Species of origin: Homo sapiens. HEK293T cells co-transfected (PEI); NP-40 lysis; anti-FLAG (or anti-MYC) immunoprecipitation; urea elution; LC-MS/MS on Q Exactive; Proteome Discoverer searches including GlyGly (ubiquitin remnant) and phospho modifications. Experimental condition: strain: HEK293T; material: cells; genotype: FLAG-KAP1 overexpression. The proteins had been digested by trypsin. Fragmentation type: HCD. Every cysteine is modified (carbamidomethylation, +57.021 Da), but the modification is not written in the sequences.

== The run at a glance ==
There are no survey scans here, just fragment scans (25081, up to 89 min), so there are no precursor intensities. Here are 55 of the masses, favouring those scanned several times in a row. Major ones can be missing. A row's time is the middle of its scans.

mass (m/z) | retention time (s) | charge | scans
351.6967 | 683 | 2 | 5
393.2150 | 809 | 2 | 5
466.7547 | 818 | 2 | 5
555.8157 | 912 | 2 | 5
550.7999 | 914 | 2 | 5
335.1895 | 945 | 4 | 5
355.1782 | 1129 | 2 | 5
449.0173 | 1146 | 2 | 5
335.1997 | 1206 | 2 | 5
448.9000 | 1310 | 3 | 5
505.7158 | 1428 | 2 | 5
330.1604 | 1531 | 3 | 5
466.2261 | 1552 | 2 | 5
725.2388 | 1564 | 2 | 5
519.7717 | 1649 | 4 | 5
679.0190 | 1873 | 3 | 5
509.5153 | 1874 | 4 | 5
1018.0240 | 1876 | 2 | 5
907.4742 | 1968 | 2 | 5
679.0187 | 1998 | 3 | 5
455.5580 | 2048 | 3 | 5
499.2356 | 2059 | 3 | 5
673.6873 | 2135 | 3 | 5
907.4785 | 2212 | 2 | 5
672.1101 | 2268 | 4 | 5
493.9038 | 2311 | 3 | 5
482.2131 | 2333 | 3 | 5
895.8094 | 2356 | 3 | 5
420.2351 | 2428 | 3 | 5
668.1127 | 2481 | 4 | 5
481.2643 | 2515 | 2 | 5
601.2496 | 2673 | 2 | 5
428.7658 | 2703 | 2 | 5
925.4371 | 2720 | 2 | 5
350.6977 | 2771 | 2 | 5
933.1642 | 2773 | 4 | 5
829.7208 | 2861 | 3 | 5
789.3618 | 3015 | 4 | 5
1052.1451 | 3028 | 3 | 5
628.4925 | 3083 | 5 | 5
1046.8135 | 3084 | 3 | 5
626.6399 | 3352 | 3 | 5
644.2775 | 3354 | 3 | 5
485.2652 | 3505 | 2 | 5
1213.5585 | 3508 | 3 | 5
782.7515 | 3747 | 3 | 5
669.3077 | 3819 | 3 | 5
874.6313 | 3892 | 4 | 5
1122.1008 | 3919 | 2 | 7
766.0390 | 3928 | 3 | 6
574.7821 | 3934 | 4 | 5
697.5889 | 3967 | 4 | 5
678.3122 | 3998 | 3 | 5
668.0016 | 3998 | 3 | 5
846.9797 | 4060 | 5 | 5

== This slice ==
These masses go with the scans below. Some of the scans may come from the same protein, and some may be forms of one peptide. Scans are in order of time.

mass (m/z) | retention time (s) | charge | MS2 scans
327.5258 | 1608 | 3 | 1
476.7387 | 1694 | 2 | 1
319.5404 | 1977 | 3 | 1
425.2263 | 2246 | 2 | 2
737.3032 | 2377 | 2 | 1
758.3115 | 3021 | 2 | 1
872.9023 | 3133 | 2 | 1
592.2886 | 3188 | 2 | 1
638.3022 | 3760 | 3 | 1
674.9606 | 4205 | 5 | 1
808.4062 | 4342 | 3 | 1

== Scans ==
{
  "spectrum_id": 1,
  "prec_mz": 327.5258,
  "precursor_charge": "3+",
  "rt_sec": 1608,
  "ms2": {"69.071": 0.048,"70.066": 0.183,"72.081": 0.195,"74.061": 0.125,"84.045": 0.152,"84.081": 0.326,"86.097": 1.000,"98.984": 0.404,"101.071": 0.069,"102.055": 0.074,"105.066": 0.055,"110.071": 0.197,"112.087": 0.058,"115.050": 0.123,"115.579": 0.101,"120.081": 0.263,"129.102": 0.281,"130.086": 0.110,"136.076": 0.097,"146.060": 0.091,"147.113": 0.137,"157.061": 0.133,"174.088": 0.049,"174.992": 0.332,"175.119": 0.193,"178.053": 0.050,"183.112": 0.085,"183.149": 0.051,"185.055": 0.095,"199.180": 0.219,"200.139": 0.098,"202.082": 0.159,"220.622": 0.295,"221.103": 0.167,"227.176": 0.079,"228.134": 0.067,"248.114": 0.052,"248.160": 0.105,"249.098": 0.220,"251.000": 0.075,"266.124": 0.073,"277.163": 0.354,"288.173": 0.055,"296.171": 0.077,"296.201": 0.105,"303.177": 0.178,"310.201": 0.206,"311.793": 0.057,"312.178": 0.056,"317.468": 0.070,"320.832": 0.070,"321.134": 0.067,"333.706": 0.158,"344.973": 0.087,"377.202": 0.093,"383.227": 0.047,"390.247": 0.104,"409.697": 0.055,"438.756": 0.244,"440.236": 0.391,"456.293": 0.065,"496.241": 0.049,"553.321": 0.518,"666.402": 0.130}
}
Best hit: SNLIIHQR, probability 50%; else SNLILHQR, probability 50%
Source protein: Zinc finger protein 16 (ZNF16, P17020) (or a close relative)
Marked peaks under the best match: 84.045 -> imm(Q-NH3), 86.097 -> imm(L/I), 101.071 -> imm(Q), 110.071 -> imm(H), 112.087 -> imm(R-NH3), 174.088 -> a(2), 175.119 -> y(1), 185.055 -> b(2)-NH3, 199.180 -> int LI-CO, 200.139 -> int NL-CO, 202.082 -> b(2), 220.622 -> y(3)++, 227.176 -> int LI, 228.134 -> int NL, 266.124 -> int HQ, 277.163 -> y(4)++, 303.177 -> y(2), 333.706 -> y(5)++, 390.247 -> y(6)++, 438.756 -> y(7)-NH3++, 440.236 -> y(3), 553.321 -> y(4), 666.402 -> y(5)

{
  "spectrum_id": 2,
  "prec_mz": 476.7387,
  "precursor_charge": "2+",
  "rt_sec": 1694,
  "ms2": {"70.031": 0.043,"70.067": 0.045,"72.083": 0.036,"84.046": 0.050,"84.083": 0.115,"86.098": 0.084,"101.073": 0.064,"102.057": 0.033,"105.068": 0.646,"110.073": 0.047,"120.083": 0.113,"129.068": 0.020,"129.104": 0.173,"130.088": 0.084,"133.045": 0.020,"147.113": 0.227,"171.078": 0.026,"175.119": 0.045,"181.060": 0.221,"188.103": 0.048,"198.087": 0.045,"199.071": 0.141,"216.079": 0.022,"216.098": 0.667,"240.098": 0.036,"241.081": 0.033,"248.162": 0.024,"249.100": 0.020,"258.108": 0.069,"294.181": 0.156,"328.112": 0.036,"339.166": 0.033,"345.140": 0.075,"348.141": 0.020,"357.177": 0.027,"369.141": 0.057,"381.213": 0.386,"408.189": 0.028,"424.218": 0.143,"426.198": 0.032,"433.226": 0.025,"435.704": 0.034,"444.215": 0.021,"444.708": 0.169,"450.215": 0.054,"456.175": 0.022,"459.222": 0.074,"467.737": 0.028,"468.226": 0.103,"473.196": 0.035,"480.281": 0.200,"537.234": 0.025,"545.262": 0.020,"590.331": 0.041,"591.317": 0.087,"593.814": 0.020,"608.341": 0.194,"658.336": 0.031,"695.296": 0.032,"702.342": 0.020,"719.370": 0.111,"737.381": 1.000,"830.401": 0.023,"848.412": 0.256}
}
Best hit: SQEQVSFK, probability 99%
Source protein: Zinc finger protein 248 (ZNF248, Q8NDW4)
Marked peaks: 72.083 -> imm(V), 120.083 -> imm(F), 130.088 -> y(1)-NH3, 147.113 -> y(1), 188.103 -> a(2), 198.087 -> b(2)-H2O, 199.071 -> b(2)-NH3, 216.098 -> b(2), 240.098 -> int QE-H2O, 258.108 -> int QE, 294.181 -> y(2), 328.112 -> b(3)-NH3, 339.166 -> int EQV-H2O, 345.140 -> b(3), 357.177 -> int EQV, 381.213 -> y(3), 424.218 -> y(7)-H2O++, 433.226 -> y(7)++, 456.175 -> b(4)-NH3, 467.737 -> parent-H2O++, 468.226 -> parent-NH3++, 473.196 -> b(4), 480.281 -> y(4), 590.331 -> y(5)-H2O, 591.317 -> y(5)-NH3, 608.341 -> y(5), 719.370 -> y(6)-H2O, 737.381 -> y(6), 848.412 -> y(7)-NH3

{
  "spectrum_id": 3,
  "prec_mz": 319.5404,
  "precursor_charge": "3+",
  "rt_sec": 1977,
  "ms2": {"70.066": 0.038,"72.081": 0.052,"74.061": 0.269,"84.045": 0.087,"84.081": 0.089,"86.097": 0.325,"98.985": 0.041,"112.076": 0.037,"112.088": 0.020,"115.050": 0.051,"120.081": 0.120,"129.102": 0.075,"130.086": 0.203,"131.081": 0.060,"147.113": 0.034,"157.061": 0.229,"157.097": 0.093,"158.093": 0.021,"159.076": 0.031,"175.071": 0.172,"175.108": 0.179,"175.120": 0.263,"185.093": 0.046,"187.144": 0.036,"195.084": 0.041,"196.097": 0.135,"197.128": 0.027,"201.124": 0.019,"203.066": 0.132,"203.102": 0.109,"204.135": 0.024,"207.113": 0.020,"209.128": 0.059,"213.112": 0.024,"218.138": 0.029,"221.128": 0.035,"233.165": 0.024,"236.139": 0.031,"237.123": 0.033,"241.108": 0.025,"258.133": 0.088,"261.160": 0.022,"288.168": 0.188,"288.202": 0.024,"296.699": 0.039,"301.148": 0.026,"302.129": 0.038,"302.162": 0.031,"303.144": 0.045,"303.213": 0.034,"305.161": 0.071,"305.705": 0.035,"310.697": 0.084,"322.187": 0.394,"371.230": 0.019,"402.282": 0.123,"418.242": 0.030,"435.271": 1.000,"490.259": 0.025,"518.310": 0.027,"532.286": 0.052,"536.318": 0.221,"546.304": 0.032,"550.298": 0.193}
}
Best hit: none found

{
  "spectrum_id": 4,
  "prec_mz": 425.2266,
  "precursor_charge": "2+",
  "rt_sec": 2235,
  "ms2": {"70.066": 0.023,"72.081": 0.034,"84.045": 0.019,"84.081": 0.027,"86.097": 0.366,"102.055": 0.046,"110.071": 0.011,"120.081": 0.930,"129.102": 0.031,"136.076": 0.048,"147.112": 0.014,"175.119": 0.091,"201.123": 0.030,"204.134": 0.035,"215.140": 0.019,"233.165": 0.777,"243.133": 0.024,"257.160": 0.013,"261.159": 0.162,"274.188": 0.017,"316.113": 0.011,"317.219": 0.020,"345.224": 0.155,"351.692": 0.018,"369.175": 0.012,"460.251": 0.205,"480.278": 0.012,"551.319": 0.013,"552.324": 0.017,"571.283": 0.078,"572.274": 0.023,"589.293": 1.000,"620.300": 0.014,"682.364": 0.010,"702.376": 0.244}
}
Best hit: FLEDVAR, probability 95%
Source protein: Box C/D snoRNA protein 1 (ZNHIT6, Q9NWK9)
Marked peaks: 72.081 -> imm(V), 84.045 -> imm(E-H2O), 86.097 -> imm(L/I), 102.055 -> imm(E), 120.081 -> imm(F), 175.119 -> y(1), 215.140 -> int LE-CO, 233.165 -> a(2), 243.133 -> int LE, 261.159 -> b(2), 345.224 -> y(3), 351.692 -> y(6)++, 460.251 -> y(4), 571.283 -> y(5)-H2O, 589.293 -> y(5), 702.376 -> y(6)

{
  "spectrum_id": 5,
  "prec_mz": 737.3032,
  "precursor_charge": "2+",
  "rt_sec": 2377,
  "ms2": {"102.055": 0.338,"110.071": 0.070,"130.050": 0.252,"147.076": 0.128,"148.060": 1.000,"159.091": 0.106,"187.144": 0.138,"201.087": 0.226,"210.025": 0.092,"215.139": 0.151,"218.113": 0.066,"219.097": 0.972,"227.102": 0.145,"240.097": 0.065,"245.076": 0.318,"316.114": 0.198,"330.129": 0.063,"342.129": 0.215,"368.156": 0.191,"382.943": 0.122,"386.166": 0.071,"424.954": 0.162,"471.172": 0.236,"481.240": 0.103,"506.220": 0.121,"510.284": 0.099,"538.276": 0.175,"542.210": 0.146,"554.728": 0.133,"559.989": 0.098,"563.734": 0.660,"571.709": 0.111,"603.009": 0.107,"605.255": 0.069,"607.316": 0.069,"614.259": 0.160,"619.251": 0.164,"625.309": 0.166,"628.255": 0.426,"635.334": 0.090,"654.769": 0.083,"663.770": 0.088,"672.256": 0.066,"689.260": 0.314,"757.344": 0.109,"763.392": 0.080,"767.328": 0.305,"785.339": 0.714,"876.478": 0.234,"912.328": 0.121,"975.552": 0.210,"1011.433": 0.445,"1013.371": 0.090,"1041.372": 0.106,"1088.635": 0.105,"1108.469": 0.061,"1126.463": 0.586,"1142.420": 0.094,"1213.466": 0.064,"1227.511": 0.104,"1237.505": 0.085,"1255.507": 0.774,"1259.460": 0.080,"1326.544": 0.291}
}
Best hit: LTWHSCPEDEAQ[Deamidated], probability 99%
Source protein: Chromobox protein homolog 3 (CBX3, Q13185)
Marked peaks: 102.055 -> imm(E), 110.071 -> imm(H), 130.050 -> y(1)-H2O, 148.060 -> y(1), 159.091 -> imm(W), 187.144 -> a(2), 201.087 -> y(2)-H2O, 215.139 -> b(2), 219.097 -> y(2), 227.102 -> int PE, 245.076 -> int ED, 316.114 -> int DEA, 330.129 -> y(3)-H2O, 342.129 -> int PED, 471.172 -> int PEDE, 506.220 -> b(8)++, 510.284 -> a(4), 538.276 -> b(4), 542.210 -> int PEDEA, 554.728 -> b(9)-H2O++, 563.734 -> b(9)++, 619.251 -> b(10)-H2O++, 625.309 -> b(5), 628.255 -> b(10)++, 654.769 -> b(11)-H2O++, 663.770 -> b(11)++, 689.260 -> y(6), 757.344 -> a(6), 767.328 -> b(6)-H2O, 785.339 -> b(6), 1011.433 -> b(8), 1126.463 -> b(9), 1227.511 -> a(10), 1255.507 -> b(10), 1259.460 -> y(10), 1326.544 -> b(11)

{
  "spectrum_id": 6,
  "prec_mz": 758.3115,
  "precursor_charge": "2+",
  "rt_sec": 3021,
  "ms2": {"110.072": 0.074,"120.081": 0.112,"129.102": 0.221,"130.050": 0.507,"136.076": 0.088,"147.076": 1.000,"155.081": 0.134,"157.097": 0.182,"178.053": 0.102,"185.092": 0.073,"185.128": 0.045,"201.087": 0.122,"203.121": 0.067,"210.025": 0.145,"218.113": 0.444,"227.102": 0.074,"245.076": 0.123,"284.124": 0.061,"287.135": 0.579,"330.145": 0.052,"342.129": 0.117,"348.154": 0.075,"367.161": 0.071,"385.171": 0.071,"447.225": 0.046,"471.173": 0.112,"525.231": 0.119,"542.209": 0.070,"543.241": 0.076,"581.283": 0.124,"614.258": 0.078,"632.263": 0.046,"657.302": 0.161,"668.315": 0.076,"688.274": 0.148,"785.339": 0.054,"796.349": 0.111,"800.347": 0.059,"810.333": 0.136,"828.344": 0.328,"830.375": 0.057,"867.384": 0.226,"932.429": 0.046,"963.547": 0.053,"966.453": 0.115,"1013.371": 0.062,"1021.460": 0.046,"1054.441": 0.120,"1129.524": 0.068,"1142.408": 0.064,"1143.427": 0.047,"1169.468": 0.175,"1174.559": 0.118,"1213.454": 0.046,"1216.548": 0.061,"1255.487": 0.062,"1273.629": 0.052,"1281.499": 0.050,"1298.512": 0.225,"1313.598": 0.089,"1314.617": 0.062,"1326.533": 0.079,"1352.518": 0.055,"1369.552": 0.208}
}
Best hit: [Carbamyl]-LTWHSCPEDEAQ, probability 85%
Source protein: Chromobox protein homolog 3 (CBX3, Q13185)
Marked peaks: 110.072 -> imm(H), 129.102 -> a(1), 130.050 -> y(1)-NH3, 147.076 -> y(1), 157.097 -> b(1), 201.087 -> y(2)-NH3, 218.113 -> y(2), 227.102 -> int PE, 245.076 -> int ED, 342.129 -> int PED, 471.173 -> int PEDE, 542.209 -> int PEDEA, 581.283 -> b(4), 668.315 -> b(5), 688.274 -> y(6), 800.347 -> a(6), 810.333 -> b(6)-H2O, 828.344 -> b(6), 1054.441 -> b(8), 1169.468 -> b(9), 1298.512 -> b(10), 1369.552 -> b(11)

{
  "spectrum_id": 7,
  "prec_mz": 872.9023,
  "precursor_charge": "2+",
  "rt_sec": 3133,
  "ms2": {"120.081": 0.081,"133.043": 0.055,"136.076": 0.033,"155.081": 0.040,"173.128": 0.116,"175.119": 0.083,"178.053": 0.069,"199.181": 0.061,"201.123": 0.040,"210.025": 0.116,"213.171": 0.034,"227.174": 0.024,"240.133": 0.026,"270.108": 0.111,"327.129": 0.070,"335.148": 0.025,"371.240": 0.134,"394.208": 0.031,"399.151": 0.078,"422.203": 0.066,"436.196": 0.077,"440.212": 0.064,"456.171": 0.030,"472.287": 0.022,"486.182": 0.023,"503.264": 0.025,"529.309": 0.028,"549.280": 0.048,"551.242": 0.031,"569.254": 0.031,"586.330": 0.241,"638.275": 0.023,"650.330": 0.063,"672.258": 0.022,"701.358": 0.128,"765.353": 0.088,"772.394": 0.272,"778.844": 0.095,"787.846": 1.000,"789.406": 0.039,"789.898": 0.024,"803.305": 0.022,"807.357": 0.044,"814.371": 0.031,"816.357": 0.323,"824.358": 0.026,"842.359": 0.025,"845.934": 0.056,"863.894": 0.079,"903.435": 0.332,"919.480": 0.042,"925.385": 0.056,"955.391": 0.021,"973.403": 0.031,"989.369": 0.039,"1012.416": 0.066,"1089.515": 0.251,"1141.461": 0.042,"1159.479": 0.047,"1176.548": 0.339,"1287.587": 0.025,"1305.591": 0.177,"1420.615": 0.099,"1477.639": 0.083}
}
Best hit: LGPGDESWMADGGTPVR, probability 99%
Source protein: Zinc finger protein 674 (ZNF674, Q2M3X9)
Marked peaks: 155.081 -> int GP, 175.119 -> y(1), 270.108 -> int PGD, 327.129 -> int GPGD, 371.240 -> y(3), 399.151 -> int PGDE, 422.203 -> b(5)-H2O, 440.212 -> b(5), 472.287 -> y(4), 486.182 -> int PGDES, 529.309 -> y(5), 551.242 -> b(6)-H2O, 569.254 -> b(6), 586.330 -> y(6), 638.275 -> b(7)-H2O, 672.258 -> int PGDESW, 701.358 -> y(7), 772.394 -> y(8), 778.844 -> y(15)-H2O++, 787.846 -> y(15)++, 807.357 -> y(16)-H2O++, 814.371 -> a(8), 816.357 -> y(16)++, 824.358 -> b(8)-H2O, 842.359 -> b(8), 863.894 -> parent-H2O++, 903.435 -> y(9), 955.391 -> b(9)-H2O, 973.403 -> b(9), 1089.515 -> y(10), 1141.461 -> b(11)-H2O, 1159.479 -> b(11), 1176.548 -> y(11), 1287.587 -> y(12)-H2O, 1305.591 -> y(12), 1420.615 -> y(13), 1477.639 -> y(14)

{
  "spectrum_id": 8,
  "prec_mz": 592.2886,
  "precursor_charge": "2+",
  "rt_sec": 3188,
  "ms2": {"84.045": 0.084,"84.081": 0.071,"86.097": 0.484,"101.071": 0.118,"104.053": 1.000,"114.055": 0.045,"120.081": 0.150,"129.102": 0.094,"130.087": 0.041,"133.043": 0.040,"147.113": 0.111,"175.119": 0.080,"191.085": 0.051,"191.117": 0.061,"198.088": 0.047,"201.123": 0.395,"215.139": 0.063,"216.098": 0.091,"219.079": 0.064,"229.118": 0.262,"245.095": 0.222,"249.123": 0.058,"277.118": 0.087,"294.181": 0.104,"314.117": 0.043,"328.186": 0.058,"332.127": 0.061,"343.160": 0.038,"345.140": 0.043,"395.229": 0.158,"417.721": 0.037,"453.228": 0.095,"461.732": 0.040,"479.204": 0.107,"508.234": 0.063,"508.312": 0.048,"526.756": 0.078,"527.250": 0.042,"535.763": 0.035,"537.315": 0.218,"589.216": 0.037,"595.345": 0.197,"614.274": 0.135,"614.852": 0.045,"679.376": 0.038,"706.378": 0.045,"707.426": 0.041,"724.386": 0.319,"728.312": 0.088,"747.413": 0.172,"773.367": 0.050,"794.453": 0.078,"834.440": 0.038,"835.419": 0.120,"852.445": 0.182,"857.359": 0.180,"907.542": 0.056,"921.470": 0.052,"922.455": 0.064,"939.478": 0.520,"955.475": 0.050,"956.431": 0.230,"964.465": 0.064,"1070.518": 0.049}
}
Best hit: [Acetyl]-AMSQESLTFK, probability 99%
Source protein: Zinc finger protein 674 (ZNF674, Q2M3X9) (or a close relative)
Marked peaks: 84.045 -> imm(E-H2O), 84.081 -> imm(K-NH3), 86.097 -> imm(L/I), 101.071 -> imm(Q), 104.053 -> imm(M), 114.055 -> b(1), 120.081 -> imm(F), 129.102 -> y(1)-H2O, 130.087 -> y(1)-NH3, 147.113 -> y(1), 191.085 -> int MS-CO, 198.088 -> int SQ-H2O, 201.123 -> int SL, 215.139 -> int LT, 216.098 -> int SQ, 219.079 -> int MS, 245.095 -> b(2), 249.123 -> int TF, 294.181 -> y(2), 314.117 -> b(3)-H2O, 332.127 -> b(3), 345.140 -> int SQE, 395.229 -> y(3), 417.721 -> y(7)-H2O++, 461.732 -> y(8)-NH3++, 508.312 -> y(4), 526.756 -> y(9)-H2O++, 527.250 -> y(9)-NH3++, 535.763 -> y(9)++, 595.345 -> y(5), 706.378 -> y(6)-H2O, 724.386 -> y(6), 834.440 -> y(7)-H2O, 835.419 -> y(7)-NH3, 852.445 -> y(7), 921.470 -> y(8)-H2O, 922.455 -> y(8)-NH3, 939.478 -> y(8), 1070.518 -> y(9)

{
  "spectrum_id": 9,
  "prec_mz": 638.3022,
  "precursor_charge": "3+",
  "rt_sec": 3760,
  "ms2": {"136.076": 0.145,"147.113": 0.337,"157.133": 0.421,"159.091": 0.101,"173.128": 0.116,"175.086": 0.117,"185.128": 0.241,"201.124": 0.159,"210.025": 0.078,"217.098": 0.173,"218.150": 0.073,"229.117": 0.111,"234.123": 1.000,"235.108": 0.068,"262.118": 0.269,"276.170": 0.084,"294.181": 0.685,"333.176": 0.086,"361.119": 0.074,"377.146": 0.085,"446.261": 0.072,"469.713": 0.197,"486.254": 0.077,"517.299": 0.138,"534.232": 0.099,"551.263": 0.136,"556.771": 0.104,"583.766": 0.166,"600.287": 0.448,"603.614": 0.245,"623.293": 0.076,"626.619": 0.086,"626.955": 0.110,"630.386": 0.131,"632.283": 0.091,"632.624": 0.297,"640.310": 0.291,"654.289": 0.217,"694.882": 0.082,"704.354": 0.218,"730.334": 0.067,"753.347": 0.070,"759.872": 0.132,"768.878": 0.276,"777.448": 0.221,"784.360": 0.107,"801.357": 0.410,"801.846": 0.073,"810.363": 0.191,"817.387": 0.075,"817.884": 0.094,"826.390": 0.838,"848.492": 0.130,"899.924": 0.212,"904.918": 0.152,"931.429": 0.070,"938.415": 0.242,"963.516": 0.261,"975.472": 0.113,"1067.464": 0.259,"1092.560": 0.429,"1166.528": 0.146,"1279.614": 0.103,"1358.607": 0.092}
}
Best hit: NFDEKLVEHFCAEFK, probability 99%
Source protein: Heat shock protein 105 kDa (HSPH1, Q92598)
Marked peaks: 147.113 -> y(1), 201.124 -> int VE-CO, 229.117 -> int VE, 234.123 -> a(2), 262.118 -> b(2), 276.170 -> y(2)-H2O, 294.181 -> y(2), 361.119 -> int CAE, 377.146 -> b(3), 469.713 -> y(7)++, 486.254 -> int DEKL, 534.232 -> y(8)++, 551.263 -> y(13)+++, 556.771 -> b(9)++, 583.766 -> y(9)++, 600.287 -> y(14)+++, 632.624 -> parent-NH3+++, 640.310 -> y(10)++, 654.289 -> y(5), 704.354 -> y(11)++, 730.334 -> b(6)-NH3, 759.872 -> y(12)-H2O++, 768.878 -> y(12)++, 801.357 -> y(6), 801.846 -> b(13)-NH3++, 810.363 -> b(13)++, 817.387 -> y(13)-H2O++, 817.884 -> y(13)-NH3++, 826.390 -> y(13)++, 899.924 -> y(14)++, 938.415 -> y(7), 975.472 -> b(8), 1067.464 -> y(8), 1166.528 -> y(9), 1279.614 -> y(10)

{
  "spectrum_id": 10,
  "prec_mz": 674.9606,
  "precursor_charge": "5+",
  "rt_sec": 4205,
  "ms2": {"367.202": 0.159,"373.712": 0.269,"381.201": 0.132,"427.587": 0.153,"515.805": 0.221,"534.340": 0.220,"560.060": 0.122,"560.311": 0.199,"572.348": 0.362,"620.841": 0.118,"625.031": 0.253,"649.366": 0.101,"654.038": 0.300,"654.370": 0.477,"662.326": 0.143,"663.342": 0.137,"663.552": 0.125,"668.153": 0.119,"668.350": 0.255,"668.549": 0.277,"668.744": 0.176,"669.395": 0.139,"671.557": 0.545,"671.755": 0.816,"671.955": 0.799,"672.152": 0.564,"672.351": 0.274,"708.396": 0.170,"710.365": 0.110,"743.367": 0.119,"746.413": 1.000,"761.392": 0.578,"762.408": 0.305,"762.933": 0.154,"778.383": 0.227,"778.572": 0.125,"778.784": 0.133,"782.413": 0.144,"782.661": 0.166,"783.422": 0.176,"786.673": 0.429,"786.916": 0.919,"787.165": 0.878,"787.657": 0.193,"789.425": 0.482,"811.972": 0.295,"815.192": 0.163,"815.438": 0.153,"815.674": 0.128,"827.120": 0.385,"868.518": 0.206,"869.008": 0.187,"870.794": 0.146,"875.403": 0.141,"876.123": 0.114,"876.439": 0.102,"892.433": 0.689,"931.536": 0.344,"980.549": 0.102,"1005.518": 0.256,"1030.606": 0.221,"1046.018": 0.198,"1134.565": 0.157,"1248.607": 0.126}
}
Best hit: NLYRDVMLENYSHLVSVGHLVGKPDVIFR, probability 99%
Source protein: Zinc finger protein 674 (ZNF674, Q2M3X9)
Marked peaks: 373.712 -> y(6)++, 381.201 -> b(6)++, 427.587 -> y(11)+++, 515.805 -> y(9)++, 534.340 -> y(4), 572.348 -> y(10)++, 625.031 -> y(17)+++, 649.366 -> y(5), 654.038 -> y(18)+++, 654.370 -> y(18)+++ iso1, 662.326 -> b(5), 671.557 -> parent-NH3^5, 671.755 -> parent-NH3^5 iso1, 671.955 -> parent-NH3^5 iso2, 672.152 -> parent-NH3^5 iso3, 708.396 -> y(19)+++, 743.367 -> b(19)+++, 746.413 -> y(6), 761.392 -> b(6), 789.425 -> y(21)+++, 811.972 -> y(15)++, 827.120 -> y(22)+++, 868.518 -> y(16)++, 870.794 -> y(23)+++, 875.403 -> b(7)-NH3, 892.433 -> b(7), 931.536 -> y(8), 1005.518 -> b(8), 1030.606 -> y(9), 1046.018 -> b(18)++, 1134.565 -> b(9), 1248.607 -> b(10)

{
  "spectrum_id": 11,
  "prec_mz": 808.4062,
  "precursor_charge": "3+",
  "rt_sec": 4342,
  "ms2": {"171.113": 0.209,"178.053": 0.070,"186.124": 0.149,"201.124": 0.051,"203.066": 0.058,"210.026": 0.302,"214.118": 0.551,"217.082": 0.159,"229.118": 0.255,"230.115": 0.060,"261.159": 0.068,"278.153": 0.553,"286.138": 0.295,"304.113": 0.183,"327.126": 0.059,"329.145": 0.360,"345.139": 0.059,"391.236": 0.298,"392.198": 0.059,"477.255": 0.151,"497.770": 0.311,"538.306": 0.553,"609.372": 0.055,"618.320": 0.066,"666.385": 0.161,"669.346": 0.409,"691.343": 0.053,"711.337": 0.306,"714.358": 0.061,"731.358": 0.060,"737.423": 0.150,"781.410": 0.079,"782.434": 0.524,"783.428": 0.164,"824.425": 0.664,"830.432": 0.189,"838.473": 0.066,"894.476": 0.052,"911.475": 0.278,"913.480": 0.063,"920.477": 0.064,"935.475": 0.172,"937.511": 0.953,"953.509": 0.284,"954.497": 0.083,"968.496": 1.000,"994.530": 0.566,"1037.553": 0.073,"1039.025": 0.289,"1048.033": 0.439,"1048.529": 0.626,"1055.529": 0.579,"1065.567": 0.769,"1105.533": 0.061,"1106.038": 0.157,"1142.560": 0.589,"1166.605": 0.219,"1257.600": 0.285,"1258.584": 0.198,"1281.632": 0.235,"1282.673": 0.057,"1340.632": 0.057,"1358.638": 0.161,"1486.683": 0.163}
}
Best hit: [Carbamyl]-GLDPERIIGATDSSGELMFLMK, probability 85%
Source protein: Chromobox protein homolog 3 (CBX3, Q13185)
Marked peaks: 171.113 -> int IG, 186.124 -> a(2), 201.124 -> int LD-CO, 203.066 -> int DS, 214.118 -> b(2), 217.082 -> int TD, 229.118 -> int LD, 230.115 -> int GAT, 261.159 -> int FL, 278.153 -> y(2), 304.113 -> int TDS, 329.145 -> b(3), 345.139 -> int GATD, 391.236 -> y(3), 392.198 -> int LMF, 497.770 -> b(9)++, 538.306 -> y(4), 609.372 -> int PERII, 669.346 -> y(5), 711.337 -> b(6), 782.434 -> y(6), 824.425 -> b(7), 911.475 -> y(7), 920.477 -> b(8)-NH3, 937.511 -> b(8), 968.496 -> y(8), 994.530 -> b(9), 1039.025 -> y(19)-H2O++, 1048.033 -> y(19)++, 1048.529 -> b(10)-NH3, 1055.529 -> y(9), 1065.567 -> b(10), 1105.533 -> y(20)++, 1106.038 -> y(20)++ iso1, 1142.560 -> y(10), 1166.605 -> b(11), 1257.600 -> y(11), 1281.632 -> b(12), 1340.632 -> y(12)-H2O, 1358.638 -> y(12), 1486.683 -> y(14)

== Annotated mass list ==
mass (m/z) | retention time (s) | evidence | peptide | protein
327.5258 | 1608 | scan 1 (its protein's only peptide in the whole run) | SNLIIHQR (I or L uncertain) | ZNF16 (or a close relative) (rests on one peptide)
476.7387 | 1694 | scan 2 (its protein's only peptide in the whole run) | SQEQVSFK | ZNF248 (rests on one peptide)
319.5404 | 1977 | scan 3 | unlabelled | -
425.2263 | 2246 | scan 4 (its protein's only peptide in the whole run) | FLEDVAR | ZNHIT6 (rests on one peptide)
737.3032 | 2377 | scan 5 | LTWHSCPEDEAQ[Deamidated] | CBX3
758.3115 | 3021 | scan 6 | [Carbamyl]-LTWHSCPEDEAQ | CBX3
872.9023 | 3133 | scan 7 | LGPGDESWMADGGTPVR | ZNF674
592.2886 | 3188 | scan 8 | [Acetyl]-AMSQESLTFK | ZNF674 (or a close relative)
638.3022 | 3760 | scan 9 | NFDEKLVEHFCAEFK | HSPH1
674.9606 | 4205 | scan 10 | NLYRDVMLENYSHLVSVGHLVGKPDVIFR | ZNF674
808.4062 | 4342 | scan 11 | [Carbamyl]-GLDPERIIGATDSSGELMFLMK | CBX3

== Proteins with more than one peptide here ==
- Scans 5, 6 and 11: 2 peptides of Chromobox protein homolog 3 (CBX3, Q13185). These scans cover residues 120-141 and 172-183 of its 183 residues.
- Scans 7, 8 and 10: 3 peptides of Zinc finger protein 674 (ZNF674, Q2M3X9). These scans cover residues 2-11 and 31-76 of its 581 residues. 1 of the peptides could also come from a close relative.